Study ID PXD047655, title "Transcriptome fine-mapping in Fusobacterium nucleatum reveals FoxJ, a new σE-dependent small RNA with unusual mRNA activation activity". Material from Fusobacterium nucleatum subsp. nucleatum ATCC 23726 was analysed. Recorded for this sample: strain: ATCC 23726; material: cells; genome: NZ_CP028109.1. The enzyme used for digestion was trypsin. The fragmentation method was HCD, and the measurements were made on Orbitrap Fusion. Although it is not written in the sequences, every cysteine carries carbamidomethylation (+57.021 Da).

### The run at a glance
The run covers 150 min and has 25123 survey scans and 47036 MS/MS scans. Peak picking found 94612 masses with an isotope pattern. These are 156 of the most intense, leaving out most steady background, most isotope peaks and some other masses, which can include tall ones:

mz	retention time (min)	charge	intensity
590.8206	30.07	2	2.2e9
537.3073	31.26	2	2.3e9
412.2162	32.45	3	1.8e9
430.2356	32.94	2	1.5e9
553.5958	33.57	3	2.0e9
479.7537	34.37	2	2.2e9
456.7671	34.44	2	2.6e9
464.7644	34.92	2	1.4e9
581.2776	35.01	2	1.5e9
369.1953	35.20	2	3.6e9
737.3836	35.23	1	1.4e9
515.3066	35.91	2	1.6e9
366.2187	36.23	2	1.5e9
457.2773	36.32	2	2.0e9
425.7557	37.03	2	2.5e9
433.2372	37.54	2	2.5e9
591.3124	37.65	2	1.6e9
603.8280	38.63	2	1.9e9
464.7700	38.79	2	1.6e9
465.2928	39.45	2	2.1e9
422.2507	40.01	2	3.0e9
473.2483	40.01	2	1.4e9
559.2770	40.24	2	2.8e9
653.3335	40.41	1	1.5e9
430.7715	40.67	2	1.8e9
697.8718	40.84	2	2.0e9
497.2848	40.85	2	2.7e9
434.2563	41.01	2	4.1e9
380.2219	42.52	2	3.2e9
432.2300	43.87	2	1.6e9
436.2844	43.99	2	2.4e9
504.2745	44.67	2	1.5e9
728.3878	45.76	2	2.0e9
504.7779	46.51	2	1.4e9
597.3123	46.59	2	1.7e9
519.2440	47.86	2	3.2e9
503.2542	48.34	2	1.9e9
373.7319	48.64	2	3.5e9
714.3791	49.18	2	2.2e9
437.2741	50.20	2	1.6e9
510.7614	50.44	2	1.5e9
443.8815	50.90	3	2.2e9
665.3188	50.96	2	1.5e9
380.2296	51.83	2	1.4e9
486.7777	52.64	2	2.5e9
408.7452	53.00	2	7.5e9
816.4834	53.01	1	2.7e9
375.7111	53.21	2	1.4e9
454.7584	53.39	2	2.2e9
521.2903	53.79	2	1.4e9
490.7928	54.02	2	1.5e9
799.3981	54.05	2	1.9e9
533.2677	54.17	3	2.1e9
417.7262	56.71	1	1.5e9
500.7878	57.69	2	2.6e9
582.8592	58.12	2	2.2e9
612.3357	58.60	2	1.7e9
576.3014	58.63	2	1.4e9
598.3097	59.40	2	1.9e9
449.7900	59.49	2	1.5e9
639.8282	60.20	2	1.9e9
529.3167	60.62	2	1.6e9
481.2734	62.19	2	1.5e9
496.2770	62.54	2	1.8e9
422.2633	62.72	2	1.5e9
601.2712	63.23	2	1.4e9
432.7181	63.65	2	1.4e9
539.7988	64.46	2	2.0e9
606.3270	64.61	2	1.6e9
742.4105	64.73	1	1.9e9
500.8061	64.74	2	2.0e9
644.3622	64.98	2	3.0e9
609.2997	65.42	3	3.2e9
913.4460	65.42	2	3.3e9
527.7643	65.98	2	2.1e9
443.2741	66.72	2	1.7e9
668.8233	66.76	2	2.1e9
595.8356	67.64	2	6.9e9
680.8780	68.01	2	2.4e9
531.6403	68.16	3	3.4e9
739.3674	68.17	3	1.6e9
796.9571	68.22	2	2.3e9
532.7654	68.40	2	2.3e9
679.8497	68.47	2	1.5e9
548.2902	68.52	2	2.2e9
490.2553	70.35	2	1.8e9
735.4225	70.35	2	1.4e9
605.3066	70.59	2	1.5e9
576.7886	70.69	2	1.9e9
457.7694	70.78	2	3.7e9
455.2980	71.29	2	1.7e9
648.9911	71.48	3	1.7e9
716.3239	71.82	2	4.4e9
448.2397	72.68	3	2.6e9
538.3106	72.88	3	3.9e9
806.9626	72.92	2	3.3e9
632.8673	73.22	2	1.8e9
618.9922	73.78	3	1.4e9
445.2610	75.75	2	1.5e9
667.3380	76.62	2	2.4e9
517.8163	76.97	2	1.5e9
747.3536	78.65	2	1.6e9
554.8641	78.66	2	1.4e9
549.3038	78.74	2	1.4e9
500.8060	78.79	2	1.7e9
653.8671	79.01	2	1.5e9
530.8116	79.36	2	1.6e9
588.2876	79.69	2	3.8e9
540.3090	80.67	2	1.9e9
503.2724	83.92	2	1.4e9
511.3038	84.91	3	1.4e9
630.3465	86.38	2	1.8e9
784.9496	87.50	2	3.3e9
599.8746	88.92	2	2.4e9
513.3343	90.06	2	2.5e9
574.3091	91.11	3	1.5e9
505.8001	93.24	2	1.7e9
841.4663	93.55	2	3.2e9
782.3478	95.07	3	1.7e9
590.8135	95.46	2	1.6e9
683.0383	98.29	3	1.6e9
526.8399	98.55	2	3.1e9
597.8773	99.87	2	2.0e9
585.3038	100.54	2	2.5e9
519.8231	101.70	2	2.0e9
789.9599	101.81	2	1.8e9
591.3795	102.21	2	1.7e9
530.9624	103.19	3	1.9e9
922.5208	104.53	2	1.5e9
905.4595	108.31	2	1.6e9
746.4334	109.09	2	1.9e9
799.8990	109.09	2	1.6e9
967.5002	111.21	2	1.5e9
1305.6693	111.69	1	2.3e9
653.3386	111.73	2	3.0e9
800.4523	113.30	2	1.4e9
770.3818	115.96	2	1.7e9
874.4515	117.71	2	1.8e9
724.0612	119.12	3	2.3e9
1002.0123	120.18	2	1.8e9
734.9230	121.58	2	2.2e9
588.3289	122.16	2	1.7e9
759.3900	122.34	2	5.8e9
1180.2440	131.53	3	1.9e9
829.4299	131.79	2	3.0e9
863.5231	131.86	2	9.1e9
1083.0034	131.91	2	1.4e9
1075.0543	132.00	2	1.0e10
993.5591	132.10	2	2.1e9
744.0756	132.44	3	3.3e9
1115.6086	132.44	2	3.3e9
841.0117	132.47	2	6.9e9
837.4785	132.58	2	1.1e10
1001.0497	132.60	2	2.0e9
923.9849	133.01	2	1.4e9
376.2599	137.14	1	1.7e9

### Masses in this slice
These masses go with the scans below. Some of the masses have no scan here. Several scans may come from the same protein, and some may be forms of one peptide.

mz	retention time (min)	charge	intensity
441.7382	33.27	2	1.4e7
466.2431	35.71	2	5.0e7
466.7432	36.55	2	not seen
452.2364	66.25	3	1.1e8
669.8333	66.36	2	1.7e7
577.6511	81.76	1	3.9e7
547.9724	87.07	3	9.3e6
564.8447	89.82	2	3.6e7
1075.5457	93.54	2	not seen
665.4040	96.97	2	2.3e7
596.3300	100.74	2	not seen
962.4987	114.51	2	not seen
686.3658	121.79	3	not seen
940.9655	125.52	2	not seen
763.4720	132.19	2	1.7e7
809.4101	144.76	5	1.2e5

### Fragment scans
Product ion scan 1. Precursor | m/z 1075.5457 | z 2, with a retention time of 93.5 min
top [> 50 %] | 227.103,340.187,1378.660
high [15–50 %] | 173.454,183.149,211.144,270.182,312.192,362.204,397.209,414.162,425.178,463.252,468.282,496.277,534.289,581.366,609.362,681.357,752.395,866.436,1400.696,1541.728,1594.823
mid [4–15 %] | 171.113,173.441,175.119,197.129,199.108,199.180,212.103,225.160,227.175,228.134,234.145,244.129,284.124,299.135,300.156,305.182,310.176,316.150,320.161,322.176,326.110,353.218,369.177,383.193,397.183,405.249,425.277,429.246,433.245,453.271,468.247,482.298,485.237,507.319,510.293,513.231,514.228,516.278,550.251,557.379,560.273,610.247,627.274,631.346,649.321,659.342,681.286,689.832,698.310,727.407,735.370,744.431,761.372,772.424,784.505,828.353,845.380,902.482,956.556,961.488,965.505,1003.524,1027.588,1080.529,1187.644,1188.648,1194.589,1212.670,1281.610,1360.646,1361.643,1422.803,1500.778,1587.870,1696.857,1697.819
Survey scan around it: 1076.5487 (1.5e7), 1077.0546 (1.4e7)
Assignment: LPEIGVYPSNDVNAFATGASK (0.99)
Protein: Peptidase, M48 family (HMPREF0397_1595, D5REG0)
Peak labels: a2 = 183.149; b2 = 211.144; y2 = 234.145; internal-IGV = 270.182; internal-PSN = 299.135; internal-EIG = 300.156; y3 = 305.182; a3 = 312.192; internal-GVY = 320.161; b3-H2O = 322.176; b3 = 340.187; y4 = 362.204; internal-PEIG = 397.209; internal-PSND = 414.162; a4 = 425.277; internal-IGVY = 433.245; b4 = 453.271; y5 = 463.252; a5 = 482.298; internal-PEIGV = 496.277; b5 = 510.293; internal-PSNDV = 513.231; y6-H2O = 516.278; y6 = 534.289; a6 = 581.366; b6 = 609.362; internal-PSNDVN = 627.274; internal-PEIGVY = 659.342; y7 = 681.357; y14²⁺ = 689.832; y8-NH3 = 735.370; a7 = 744.431; y8 = 752.395; b7 = 772.424; y9 = 866.436; y10 = 965.505; y11 = 1080.529; y13 = 1281.610; y14-H2O = 1360.646; y14-NH3 = 1361.643; y14 = 1378.660; y15 = 1541.728; y17 = 1697.819

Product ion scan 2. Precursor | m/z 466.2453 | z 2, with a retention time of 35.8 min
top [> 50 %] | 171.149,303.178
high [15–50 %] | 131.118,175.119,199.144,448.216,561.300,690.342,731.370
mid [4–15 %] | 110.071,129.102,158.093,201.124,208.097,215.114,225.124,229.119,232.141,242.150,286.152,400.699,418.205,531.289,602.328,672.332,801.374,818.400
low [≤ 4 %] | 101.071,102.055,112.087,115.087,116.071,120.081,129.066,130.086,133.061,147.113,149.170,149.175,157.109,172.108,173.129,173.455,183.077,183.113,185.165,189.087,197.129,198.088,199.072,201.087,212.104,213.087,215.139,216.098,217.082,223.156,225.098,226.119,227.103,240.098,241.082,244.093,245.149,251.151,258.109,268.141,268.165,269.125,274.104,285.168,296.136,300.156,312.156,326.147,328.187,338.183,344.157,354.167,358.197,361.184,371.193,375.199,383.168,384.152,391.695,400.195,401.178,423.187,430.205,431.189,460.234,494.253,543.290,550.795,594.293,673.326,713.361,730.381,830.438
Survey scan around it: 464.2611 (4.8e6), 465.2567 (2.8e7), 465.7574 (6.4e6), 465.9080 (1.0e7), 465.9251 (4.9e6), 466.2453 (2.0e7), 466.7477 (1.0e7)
Assignment: LQEISEGR (0.99)
Protein: Peptidase, M48 family (HMPREF0397_1595, D5REG0)
Peak labels: immonium Q = 101.071; immonium E = 102.055; immonium R-NH3 = 112.087; y1-H2O = 157.109; y1-NH3 = 158.093; y1 = 175.119; y2-NH3 = 215.114; y4-NH3²⁺ = 216.098; b2-NH3 = 225.124; y2 = 232.141; b2 = 242.150; internal-SEG = 274.104; y3-NH3 = 344.157; b3-NH3 = 354.167; y3 = 361.184; b3 = 371.193; y7-H2O²⁺ = 400.699; y4-H2O = 430.205; y4-NH3 = 431.189; y4 = 448.216; y5-H2O = 543.290; y5 = 561.300; y6-H2O = 672.332; y6 = 690.342; y7-NH3 = 801.374; y7 = 818.400
Looks chimeric with: VVENIAER (2+), giving b2 = 199.144; b3 = 328.187; y3 = 375.199; y5 = 602.328; y6 = 731.370; y7 = 830.438

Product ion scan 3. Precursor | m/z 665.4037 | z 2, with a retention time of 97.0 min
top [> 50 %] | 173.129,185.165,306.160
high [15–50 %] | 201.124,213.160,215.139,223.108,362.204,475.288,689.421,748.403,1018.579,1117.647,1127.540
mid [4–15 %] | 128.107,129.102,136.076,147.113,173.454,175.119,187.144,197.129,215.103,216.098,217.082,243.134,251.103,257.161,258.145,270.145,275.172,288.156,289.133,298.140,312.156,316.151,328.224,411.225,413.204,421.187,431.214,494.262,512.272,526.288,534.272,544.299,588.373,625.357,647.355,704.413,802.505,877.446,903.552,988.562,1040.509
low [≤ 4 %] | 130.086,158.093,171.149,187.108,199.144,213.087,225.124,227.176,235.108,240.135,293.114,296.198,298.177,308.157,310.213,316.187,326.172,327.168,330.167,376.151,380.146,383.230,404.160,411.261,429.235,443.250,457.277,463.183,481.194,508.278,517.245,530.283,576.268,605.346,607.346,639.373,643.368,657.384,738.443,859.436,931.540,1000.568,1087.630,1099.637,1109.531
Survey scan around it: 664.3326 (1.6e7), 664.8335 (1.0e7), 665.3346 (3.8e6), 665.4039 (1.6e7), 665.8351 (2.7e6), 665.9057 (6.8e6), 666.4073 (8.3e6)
Assignment: LVVDTITLLSQK (0.99)
Protein: Peptidase, M48 family (HMPREF0397_1595, D5REG0)
Peak labels: y1-H2O = 129.102; y1-NH3 = 130.086; y1 = 147.113; a2 = 185.165; b2 = 213.160; y2-H2O = 257.161; y2-NH3 = 258.145; y2 = 275.172; internal-VDT-H2O = 298.140; internal-TIT-H2O = 298.177; internal-ITL-H2O = 310.213; internal-DTI-H2O = 312.156; internal-VDT = 316.151; internal-TIT = 316.187; internal-ITL = 328.224; internal-DTI = 330.167; y3 = 362.204; internal-VDTI = 429.235; internal-DTIT = 431.214; y4-H2O = 457.277; y4 = 475.288; y5 = 588.373; y6 = 689.421; y7 = 802.505; y8 = 903.552; y9-H2O = 1000.568; y9 = 1018.579; y10-H2O = 1099.637; y10 = 1117.647
Looks chimeric with: TVSYETLLDMR (2+), giving y1 = 175.119; b2 = 201.124; b3 = 288.156; y2 = 306.160; y3 = 421.187; y4 = 534.272; y5 = 647.355; y6 = 748.403; y7 = 877.446; y8 = 1040.509; y9 = 1127.540

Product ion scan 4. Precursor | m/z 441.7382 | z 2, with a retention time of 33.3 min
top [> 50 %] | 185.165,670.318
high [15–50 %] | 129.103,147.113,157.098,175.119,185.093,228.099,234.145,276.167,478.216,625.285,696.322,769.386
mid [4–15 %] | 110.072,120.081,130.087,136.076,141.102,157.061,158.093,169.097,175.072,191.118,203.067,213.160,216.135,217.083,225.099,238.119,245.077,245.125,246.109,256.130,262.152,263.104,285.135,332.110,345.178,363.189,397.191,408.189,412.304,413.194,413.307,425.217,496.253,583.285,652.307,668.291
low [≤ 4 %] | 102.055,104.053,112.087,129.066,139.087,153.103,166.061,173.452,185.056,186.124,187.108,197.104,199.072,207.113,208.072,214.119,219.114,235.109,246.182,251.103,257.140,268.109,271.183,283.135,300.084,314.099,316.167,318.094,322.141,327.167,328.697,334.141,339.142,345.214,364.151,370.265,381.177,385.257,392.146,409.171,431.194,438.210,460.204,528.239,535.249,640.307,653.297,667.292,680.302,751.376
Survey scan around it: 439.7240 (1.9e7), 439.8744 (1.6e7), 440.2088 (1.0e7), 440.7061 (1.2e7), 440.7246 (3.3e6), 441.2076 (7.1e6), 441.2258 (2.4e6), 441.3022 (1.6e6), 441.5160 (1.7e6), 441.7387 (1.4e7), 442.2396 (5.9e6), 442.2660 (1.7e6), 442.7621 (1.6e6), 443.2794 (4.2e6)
Assignment: IVSSAYSR (0.99)
Protein: Peptidase, M48 family (HMPREF0397_1595, D5REG0)
Peak labels: immonium R-NH3 = 112.087; immonium Y = 136.076; y1-NH3 = 158.093; y1 = 175.119; a2 = 185.165; b2 = 213.160; internal-SSA-H2O = 228.099; y2-NH3 = 245.125; internal-SSA = 246.109; y2 = 262.152; internal-SAY = 322.141; internal-VSSA = 345.178; y3-NH3 = 408.189; internal-SSAY = 409.171; y3 = 425.217; y4 = 496.253; y5 = 583.285; y6-H2O = 652.307; y6-NH3 = 653.297; y6 = 670.318; y7-H2O = 751.376; y7 = 769.386

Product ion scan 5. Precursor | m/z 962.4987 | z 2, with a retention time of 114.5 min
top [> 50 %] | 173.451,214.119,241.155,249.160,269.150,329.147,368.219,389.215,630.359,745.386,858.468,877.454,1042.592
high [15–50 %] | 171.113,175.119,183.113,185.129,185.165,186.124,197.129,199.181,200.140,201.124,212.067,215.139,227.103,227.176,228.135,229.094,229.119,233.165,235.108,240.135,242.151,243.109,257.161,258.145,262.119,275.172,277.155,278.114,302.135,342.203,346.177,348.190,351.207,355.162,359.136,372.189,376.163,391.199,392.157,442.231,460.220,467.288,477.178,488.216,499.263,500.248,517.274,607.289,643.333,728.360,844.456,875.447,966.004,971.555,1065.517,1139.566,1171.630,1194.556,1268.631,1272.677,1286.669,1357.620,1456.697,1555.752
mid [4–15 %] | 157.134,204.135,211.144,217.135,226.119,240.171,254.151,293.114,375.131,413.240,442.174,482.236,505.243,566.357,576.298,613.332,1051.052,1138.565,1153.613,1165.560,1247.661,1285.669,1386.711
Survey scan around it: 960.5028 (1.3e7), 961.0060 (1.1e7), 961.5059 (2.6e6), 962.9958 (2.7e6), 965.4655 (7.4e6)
Assignment: LYNNFTEALLDLQNQK (0.99)
Protein: Arginine ABC transporter, periplasmic arginine-binding protein ArtP (artP, D5RD35)
Peak labels: a2 = 249.160; y2-H2O = 257.161; y2-NH3 = 258.145; y2 = 275.172; b2 = 277.155; internal-TEA = 302.135; internal-LLD = 342.203; y3-NH3 = 372.189; internal-NNF = 376.163; y3 = 389.215; b3 = 391.199; internal-YNN = 392.157; internal-ALLD = 413.240; b4-NH3 = 488.216; y4-H2O = 499.263; y4-NH3 = 500.248; b4 = 505.243; y4 = 517.274; y5-NH3 = 613.332; y5 = 630.359; y6-NH3 = 728.360; y6 = 745.386; y7 = 858.468; y8 = 971.555; y9 = 1042.592; y10 = 1171.630; y11 = 1272.677

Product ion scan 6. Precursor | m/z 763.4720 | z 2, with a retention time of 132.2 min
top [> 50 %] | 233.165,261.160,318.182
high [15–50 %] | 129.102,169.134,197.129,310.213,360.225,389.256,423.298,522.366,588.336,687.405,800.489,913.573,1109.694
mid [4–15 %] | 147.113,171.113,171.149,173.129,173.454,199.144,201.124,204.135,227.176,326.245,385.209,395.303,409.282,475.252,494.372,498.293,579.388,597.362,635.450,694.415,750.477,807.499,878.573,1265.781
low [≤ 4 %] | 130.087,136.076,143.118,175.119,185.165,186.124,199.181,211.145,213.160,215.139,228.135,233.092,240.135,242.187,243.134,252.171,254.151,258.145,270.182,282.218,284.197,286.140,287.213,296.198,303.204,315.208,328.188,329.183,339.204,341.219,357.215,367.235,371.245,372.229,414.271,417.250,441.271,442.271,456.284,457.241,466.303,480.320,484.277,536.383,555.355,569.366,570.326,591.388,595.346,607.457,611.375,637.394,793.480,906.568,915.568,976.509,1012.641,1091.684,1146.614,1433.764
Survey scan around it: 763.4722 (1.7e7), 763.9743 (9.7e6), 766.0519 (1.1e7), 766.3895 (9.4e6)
Assignment: FLGVPVILVLDGVGK (0.99)
Protein: Cobyrinate a,c-diamide synthase (cbiA, Q8R659)
Peak labels: y1-H2O = 129.102; y1-NH3 = 130.087; internal-LG-CO = 143.118; y1 = 147.113; internal-VP-CO = 169.134; internal-LG = 171.113; internal-VI-CO = 185.165; y2-H2O = 186.124; internal-VP = 197.129; internal-IL-CO = 199.181; y2 = 204.135; internal-VI = 213.160; internal-IL = 227.176; a2 = 233.165; internal-GVP = 254.151; b2 = 261.160; internal-LGV = 270.182; internal-LDG = 286.140; internal-VPV = 296.198; y3 = 303.204; internal-PVI = 310.213; b3 = 318.182; internal-VIL = 326.245; internal-VLD = 328.188; y4 = 360.225; internal-LGVP = 367.235; internal-VLDG = 385.209; a4 = 389.256; internal-VPVI = 409.282; b4 = 417.250; internal-PVIL = 423.298; internal-LVLD = 441.271; y5-H2O = 457.241; y5 = 475.252; internal-PVILV = 522.366; y11²⁺ = 555.355; y6-H2O = 570.326; y6 = 588.336; internal-PVILVL = 635.450; y7 = 687.405; y8 = 800.489; y9 = 913.573; y10 = 1012.641; y11-H2O = 1091.684; y11 = 1109.694; y13 = 1265.781
Looks chimeric with: VVVTGLGLISSLGIGLEESWKK (3+), giving b2 = 199.144; b5 = 456.284; b6 = 569.366; y8 = 976.509; y10 = 1146.614; y13 = 1433.764

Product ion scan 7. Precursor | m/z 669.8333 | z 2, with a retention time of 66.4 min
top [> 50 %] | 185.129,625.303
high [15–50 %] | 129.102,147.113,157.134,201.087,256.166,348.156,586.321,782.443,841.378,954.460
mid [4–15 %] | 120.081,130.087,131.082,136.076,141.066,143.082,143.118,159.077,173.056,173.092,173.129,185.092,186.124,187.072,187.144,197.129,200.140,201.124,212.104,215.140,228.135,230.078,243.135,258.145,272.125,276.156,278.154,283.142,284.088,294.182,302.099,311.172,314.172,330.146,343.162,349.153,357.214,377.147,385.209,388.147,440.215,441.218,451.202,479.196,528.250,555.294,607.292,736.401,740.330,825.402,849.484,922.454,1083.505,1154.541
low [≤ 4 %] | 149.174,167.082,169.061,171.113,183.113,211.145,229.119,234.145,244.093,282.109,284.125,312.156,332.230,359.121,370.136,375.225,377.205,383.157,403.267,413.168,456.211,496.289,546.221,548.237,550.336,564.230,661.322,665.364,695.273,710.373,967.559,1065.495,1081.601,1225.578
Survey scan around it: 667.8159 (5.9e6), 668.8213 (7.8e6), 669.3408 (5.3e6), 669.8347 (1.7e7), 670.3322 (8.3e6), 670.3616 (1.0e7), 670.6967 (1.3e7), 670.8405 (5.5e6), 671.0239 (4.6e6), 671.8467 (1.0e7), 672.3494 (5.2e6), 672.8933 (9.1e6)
Assignment: LAAEITDPSYMK (0.99)
Protein: Peptidase, M48 family (HMPREF0397_1595, D5REG0)
Peak labels: y1-H2O = 129.102; y1-NH3 = 130.087; immonium Y = 136.076; y1 = 147.113; a2 = 157.134; b2 = 185.129; b3 = 256.166; internal-AAE = 272.125; y2 = 278.154; internal-AEI = 314.172; internal-PSY-H2O = 330.146; internal-PSY = 348.156; a4 = 357.214; b4 = 385.209; y3 = 441.218; internal-PSYM = 479.196; y4 = 528.250; y5-H2O = 607.292; y5 = 625.303; precursor-NH3²⁺ = 661.322; y6 = 740.330; y7 = 841.378; y8 = 954.460; y9-H2O = 1065.495; y9 = 1083.505; y10 = 1154.541; y11 = 1225.578
Looks chimeric with: DAGDELADFAGKK (2+), giving b2 = 187.072; b3 = 244.093; y3 = 332.230; b4 = 359.121; y4 = 403.267; y5 = 550.336; y6 = 665.364; y7 = 736.401; y8 = 849.484

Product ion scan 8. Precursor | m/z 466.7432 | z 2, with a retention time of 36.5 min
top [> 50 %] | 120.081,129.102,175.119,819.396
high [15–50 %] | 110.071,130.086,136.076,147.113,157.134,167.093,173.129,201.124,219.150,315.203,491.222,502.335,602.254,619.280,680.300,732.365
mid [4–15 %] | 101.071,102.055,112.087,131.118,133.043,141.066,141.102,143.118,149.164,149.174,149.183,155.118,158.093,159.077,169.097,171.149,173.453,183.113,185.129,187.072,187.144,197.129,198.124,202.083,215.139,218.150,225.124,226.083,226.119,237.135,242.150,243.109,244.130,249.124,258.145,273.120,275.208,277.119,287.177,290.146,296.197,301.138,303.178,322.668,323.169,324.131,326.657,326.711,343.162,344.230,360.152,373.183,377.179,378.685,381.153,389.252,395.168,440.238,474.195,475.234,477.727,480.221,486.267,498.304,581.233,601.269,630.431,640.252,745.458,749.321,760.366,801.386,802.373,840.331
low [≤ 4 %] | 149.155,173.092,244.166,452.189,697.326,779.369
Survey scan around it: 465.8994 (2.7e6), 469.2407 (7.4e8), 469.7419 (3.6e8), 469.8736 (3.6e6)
Assignment: ISLQNSDR (0.99)
Protein: Peptidase, M48 family (HMPREF0397_1595, D5REG0)
Peak labels: immonium Q = 101.071; immonium R-NH3 = 112.087; y1-NH3 = 158.093; a2 = 173.129; y1 = 175.119; b2-H2O = 183.113; b2 = 201.124; y2-NH3 = 273.120; y2 = 290.146; b3-H2O = 296.197; y5-H2O²⁺ = 301.138; y3-NH3 = 360.152; y3 = 377.179; y4-NH3 = 474.195; y4 = 491.222; y5-H2O = 601.269; y5-NH3 = 602.254; y5 = 619.280; y6 = 732.365; y7-H2O = 801.386; y7-NH3 = 802.373; y7 = 819.396

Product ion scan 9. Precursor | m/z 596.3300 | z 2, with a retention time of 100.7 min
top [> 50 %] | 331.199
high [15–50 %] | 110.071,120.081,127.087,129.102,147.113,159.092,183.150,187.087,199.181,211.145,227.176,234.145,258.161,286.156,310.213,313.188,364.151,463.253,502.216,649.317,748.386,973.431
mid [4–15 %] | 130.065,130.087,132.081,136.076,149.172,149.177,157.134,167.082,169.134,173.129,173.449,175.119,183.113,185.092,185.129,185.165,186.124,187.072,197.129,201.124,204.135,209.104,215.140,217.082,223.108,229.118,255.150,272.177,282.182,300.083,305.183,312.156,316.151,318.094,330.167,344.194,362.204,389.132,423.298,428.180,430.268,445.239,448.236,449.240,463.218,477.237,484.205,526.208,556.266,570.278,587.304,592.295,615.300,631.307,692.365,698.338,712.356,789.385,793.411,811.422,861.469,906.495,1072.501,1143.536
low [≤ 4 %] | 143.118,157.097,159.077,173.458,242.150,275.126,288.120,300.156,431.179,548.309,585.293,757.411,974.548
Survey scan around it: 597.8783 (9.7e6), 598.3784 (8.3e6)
Assignment: VWLTDFVPSK (0.90)
Protein: Probable RNA 2'-phosphotransferase (kptA, Q8R5N7)
Peak labels: immonium F = 120.081; y1-H2O = 129.102; y1-NH3 = 130.087; y1 = 147.113; immonium W = 159.092; y2 = 234.145; a2 = 258.161; b2 = 286.156; internal-LTD-H2O = 312.156; y3-H2O = 313.188; internal-LTD = 330.167; y3 = 331.199; internal-TDF = 364.151; y4 = 430.268; y8-NH3²⁺ = 445.239; internal-TDFV = 463.218; internal-LTDF = 477.237; y6 = 692.365; y7 = 793.411; y8 = 906.495

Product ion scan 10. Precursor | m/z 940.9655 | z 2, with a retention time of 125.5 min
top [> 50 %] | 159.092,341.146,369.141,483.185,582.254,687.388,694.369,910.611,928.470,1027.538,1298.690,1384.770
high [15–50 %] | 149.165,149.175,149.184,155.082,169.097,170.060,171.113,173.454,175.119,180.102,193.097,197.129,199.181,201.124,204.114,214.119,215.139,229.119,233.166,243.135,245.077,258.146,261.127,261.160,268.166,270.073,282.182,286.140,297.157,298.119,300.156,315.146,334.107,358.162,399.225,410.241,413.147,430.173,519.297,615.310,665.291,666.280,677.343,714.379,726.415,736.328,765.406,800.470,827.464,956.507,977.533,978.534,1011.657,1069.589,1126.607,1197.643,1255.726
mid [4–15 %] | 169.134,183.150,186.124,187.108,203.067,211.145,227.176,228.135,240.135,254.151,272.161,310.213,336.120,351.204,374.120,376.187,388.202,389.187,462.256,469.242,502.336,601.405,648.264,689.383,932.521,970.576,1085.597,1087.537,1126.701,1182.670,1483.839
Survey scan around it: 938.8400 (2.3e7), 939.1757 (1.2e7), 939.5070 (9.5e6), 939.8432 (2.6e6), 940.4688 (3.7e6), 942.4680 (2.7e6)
Assignment: WQDMSFDGLLPALQMK isolated at M+1 (0.90)
Protein: Arginine ABC transporter, periplasmic arginine-binding protein ArtP (artP, D5RD35)
Peak labels: immonium W = 159.092; y2-NH3 = 261.127; b2-NH3 = 298.119; b2 = 315.146; y3-H2O = 388.202; y3-NH3 = 389.187; b3-NH3 = 413.147; b3 = 430.173; y4 = 519.297; y6 = 687.388; y7 = 800.470; y9 = 970.576; y10 = 1085.597

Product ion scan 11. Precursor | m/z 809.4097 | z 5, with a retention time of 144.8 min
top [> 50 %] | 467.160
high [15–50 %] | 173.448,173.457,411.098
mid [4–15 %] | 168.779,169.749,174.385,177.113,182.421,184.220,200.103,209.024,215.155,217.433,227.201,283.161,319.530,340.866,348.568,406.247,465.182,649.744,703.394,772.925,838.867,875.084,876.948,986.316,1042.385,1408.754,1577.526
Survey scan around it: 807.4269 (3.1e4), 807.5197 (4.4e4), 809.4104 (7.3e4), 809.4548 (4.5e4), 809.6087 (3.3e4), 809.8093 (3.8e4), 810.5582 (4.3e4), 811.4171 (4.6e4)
Assignment: none found

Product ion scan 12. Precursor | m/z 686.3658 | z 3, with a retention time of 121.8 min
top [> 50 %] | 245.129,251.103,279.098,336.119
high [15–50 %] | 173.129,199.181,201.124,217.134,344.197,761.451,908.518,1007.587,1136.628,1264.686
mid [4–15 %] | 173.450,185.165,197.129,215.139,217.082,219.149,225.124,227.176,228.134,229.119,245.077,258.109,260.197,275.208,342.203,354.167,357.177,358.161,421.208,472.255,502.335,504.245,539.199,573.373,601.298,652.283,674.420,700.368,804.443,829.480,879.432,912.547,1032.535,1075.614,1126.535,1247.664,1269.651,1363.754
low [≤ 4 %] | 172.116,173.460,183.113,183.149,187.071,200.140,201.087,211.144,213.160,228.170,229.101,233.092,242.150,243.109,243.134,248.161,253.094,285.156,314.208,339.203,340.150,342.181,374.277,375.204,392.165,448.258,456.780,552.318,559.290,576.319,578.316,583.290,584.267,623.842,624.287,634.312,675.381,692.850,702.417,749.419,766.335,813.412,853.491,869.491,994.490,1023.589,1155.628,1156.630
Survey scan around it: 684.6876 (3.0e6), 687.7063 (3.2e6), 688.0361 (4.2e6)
Assignment: unknown

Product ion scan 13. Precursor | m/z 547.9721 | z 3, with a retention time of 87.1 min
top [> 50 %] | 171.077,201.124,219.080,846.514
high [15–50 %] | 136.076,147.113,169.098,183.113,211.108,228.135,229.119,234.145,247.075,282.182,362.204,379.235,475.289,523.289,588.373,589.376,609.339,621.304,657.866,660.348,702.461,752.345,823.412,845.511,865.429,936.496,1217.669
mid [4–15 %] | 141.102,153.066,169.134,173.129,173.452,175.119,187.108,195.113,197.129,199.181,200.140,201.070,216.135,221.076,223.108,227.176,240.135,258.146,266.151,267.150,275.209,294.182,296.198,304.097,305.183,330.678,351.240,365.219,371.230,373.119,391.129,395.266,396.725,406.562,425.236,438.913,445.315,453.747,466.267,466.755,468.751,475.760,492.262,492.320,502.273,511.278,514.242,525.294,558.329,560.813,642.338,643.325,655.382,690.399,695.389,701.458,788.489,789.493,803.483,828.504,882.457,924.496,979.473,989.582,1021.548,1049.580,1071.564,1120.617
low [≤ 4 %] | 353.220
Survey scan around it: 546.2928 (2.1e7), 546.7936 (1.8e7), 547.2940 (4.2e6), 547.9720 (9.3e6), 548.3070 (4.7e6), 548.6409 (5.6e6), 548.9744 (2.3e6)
Assignment: EVVPPAILYHGTAFK (0.99)
Protein: Probable RNA 2'-phosphotransferase (kptA, Q8R5N7)
Peak labels: immonium Y = 136.076; y1 = 147.113; y3²⁺ = 183.113; a2 = 201.124; b2-H2O = 211.108; b2 = 229.119; internal-PPA = 266.151; internal-PAI = 282.182; y2 = 294.182; internal-VVP = 296.198; y6²⁺ = 330.678; y3 = 365.219; internal-PPAI = 379.235; internal-PAIL = 395.266; b4 = 425.236; y12³⁺ = 438.913; y4 = 466.267; y8²⁺ = 468.751; internal-PPAIL = 492.320; y5 = 523.289; y9²⁺ = 525.294; internal-PAILY = 558.329; y10²⁺ = 560.813; y11²⁺ = 609.339; y6-H2O = 642.338; y6-NH3 = 643.325; internal-PPAILY = 655.382; y12²⁺ = 657.866; y6 = 660.348; internal-PAILYH = 695.389; y7 = 823.412; y8 = 936.496; y9 = 1049.580; y10 = 1120.617; y11 = 1217.669
Looks chimeric with: LNIMESVMR (2+), giving y1 = 175.119; b2 = 228.135; y4 = 492.262; y5 = 621.304; y6 = 752.345; y7 = 865.429; y8 = 979.473

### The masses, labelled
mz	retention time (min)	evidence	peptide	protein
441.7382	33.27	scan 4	IVSSAYSR	Peptidase, M48 family (D5REG0)
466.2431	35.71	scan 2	LQEISEGR	Peptidase, M48 family (D5REG0)
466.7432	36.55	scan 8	ISLQNSDR	Peptidase, M48 family (D5REG0)
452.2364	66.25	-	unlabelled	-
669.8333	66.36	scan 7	LAAEITDPSYMK	Peptidase, M48 family (D5REG0)
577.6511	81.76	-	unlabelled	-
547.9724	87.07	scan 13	EVVPPAILYHGTAFK	kptA
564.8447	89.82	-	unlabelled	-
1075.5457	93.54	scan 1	LPEIGVYPSNDVNAFATGASK	Peptidase, M48 family (D5REG0)
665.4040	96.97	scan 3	LVVDTITLLSQK	Peptidase, M48 family (D5REG0)
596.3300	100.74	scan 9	VWLTDFVPSK	kptA
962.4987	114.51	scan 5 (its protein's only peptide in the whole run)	LYNNFTEALLDLQNQK	artP (rests on one peptide)
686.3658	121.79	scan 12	unlabelled	-
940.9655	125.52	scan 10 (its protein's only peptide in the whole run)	WQDMSFDGLLPALQMK isolated at M+1	artP (rests on one peptide)
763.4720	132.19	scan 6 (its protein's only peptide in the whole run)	FLGVPVILVLDGVGK	cbiA (rests on one peptide)
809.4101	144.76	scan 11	unlabelled	-

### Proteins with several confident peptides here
- Scans 1, 2, 3, 4, 7 and 8: 6 peptides of Peptidase, M48 family (HMPREF0397_1595, D5REG0). These scans cover residues 92-103, 109-129, 218-225, 234-245 and 251-266 of its 308 residues.
- Scans 5 and 10: 2 peptides of Arginine ABC transporter, periplasmic arginine-binding protein ArtP (artP, D5RD35). These scans cover residues 62-77 and 151-166 of its 250 residues.
- Scans 9 and 13: 2 peptides of Probable RNA 2'-phosphotransferase (kptA, Q8R5N7). These scans cover residues 90-104 and 166-175 of its 179 residues.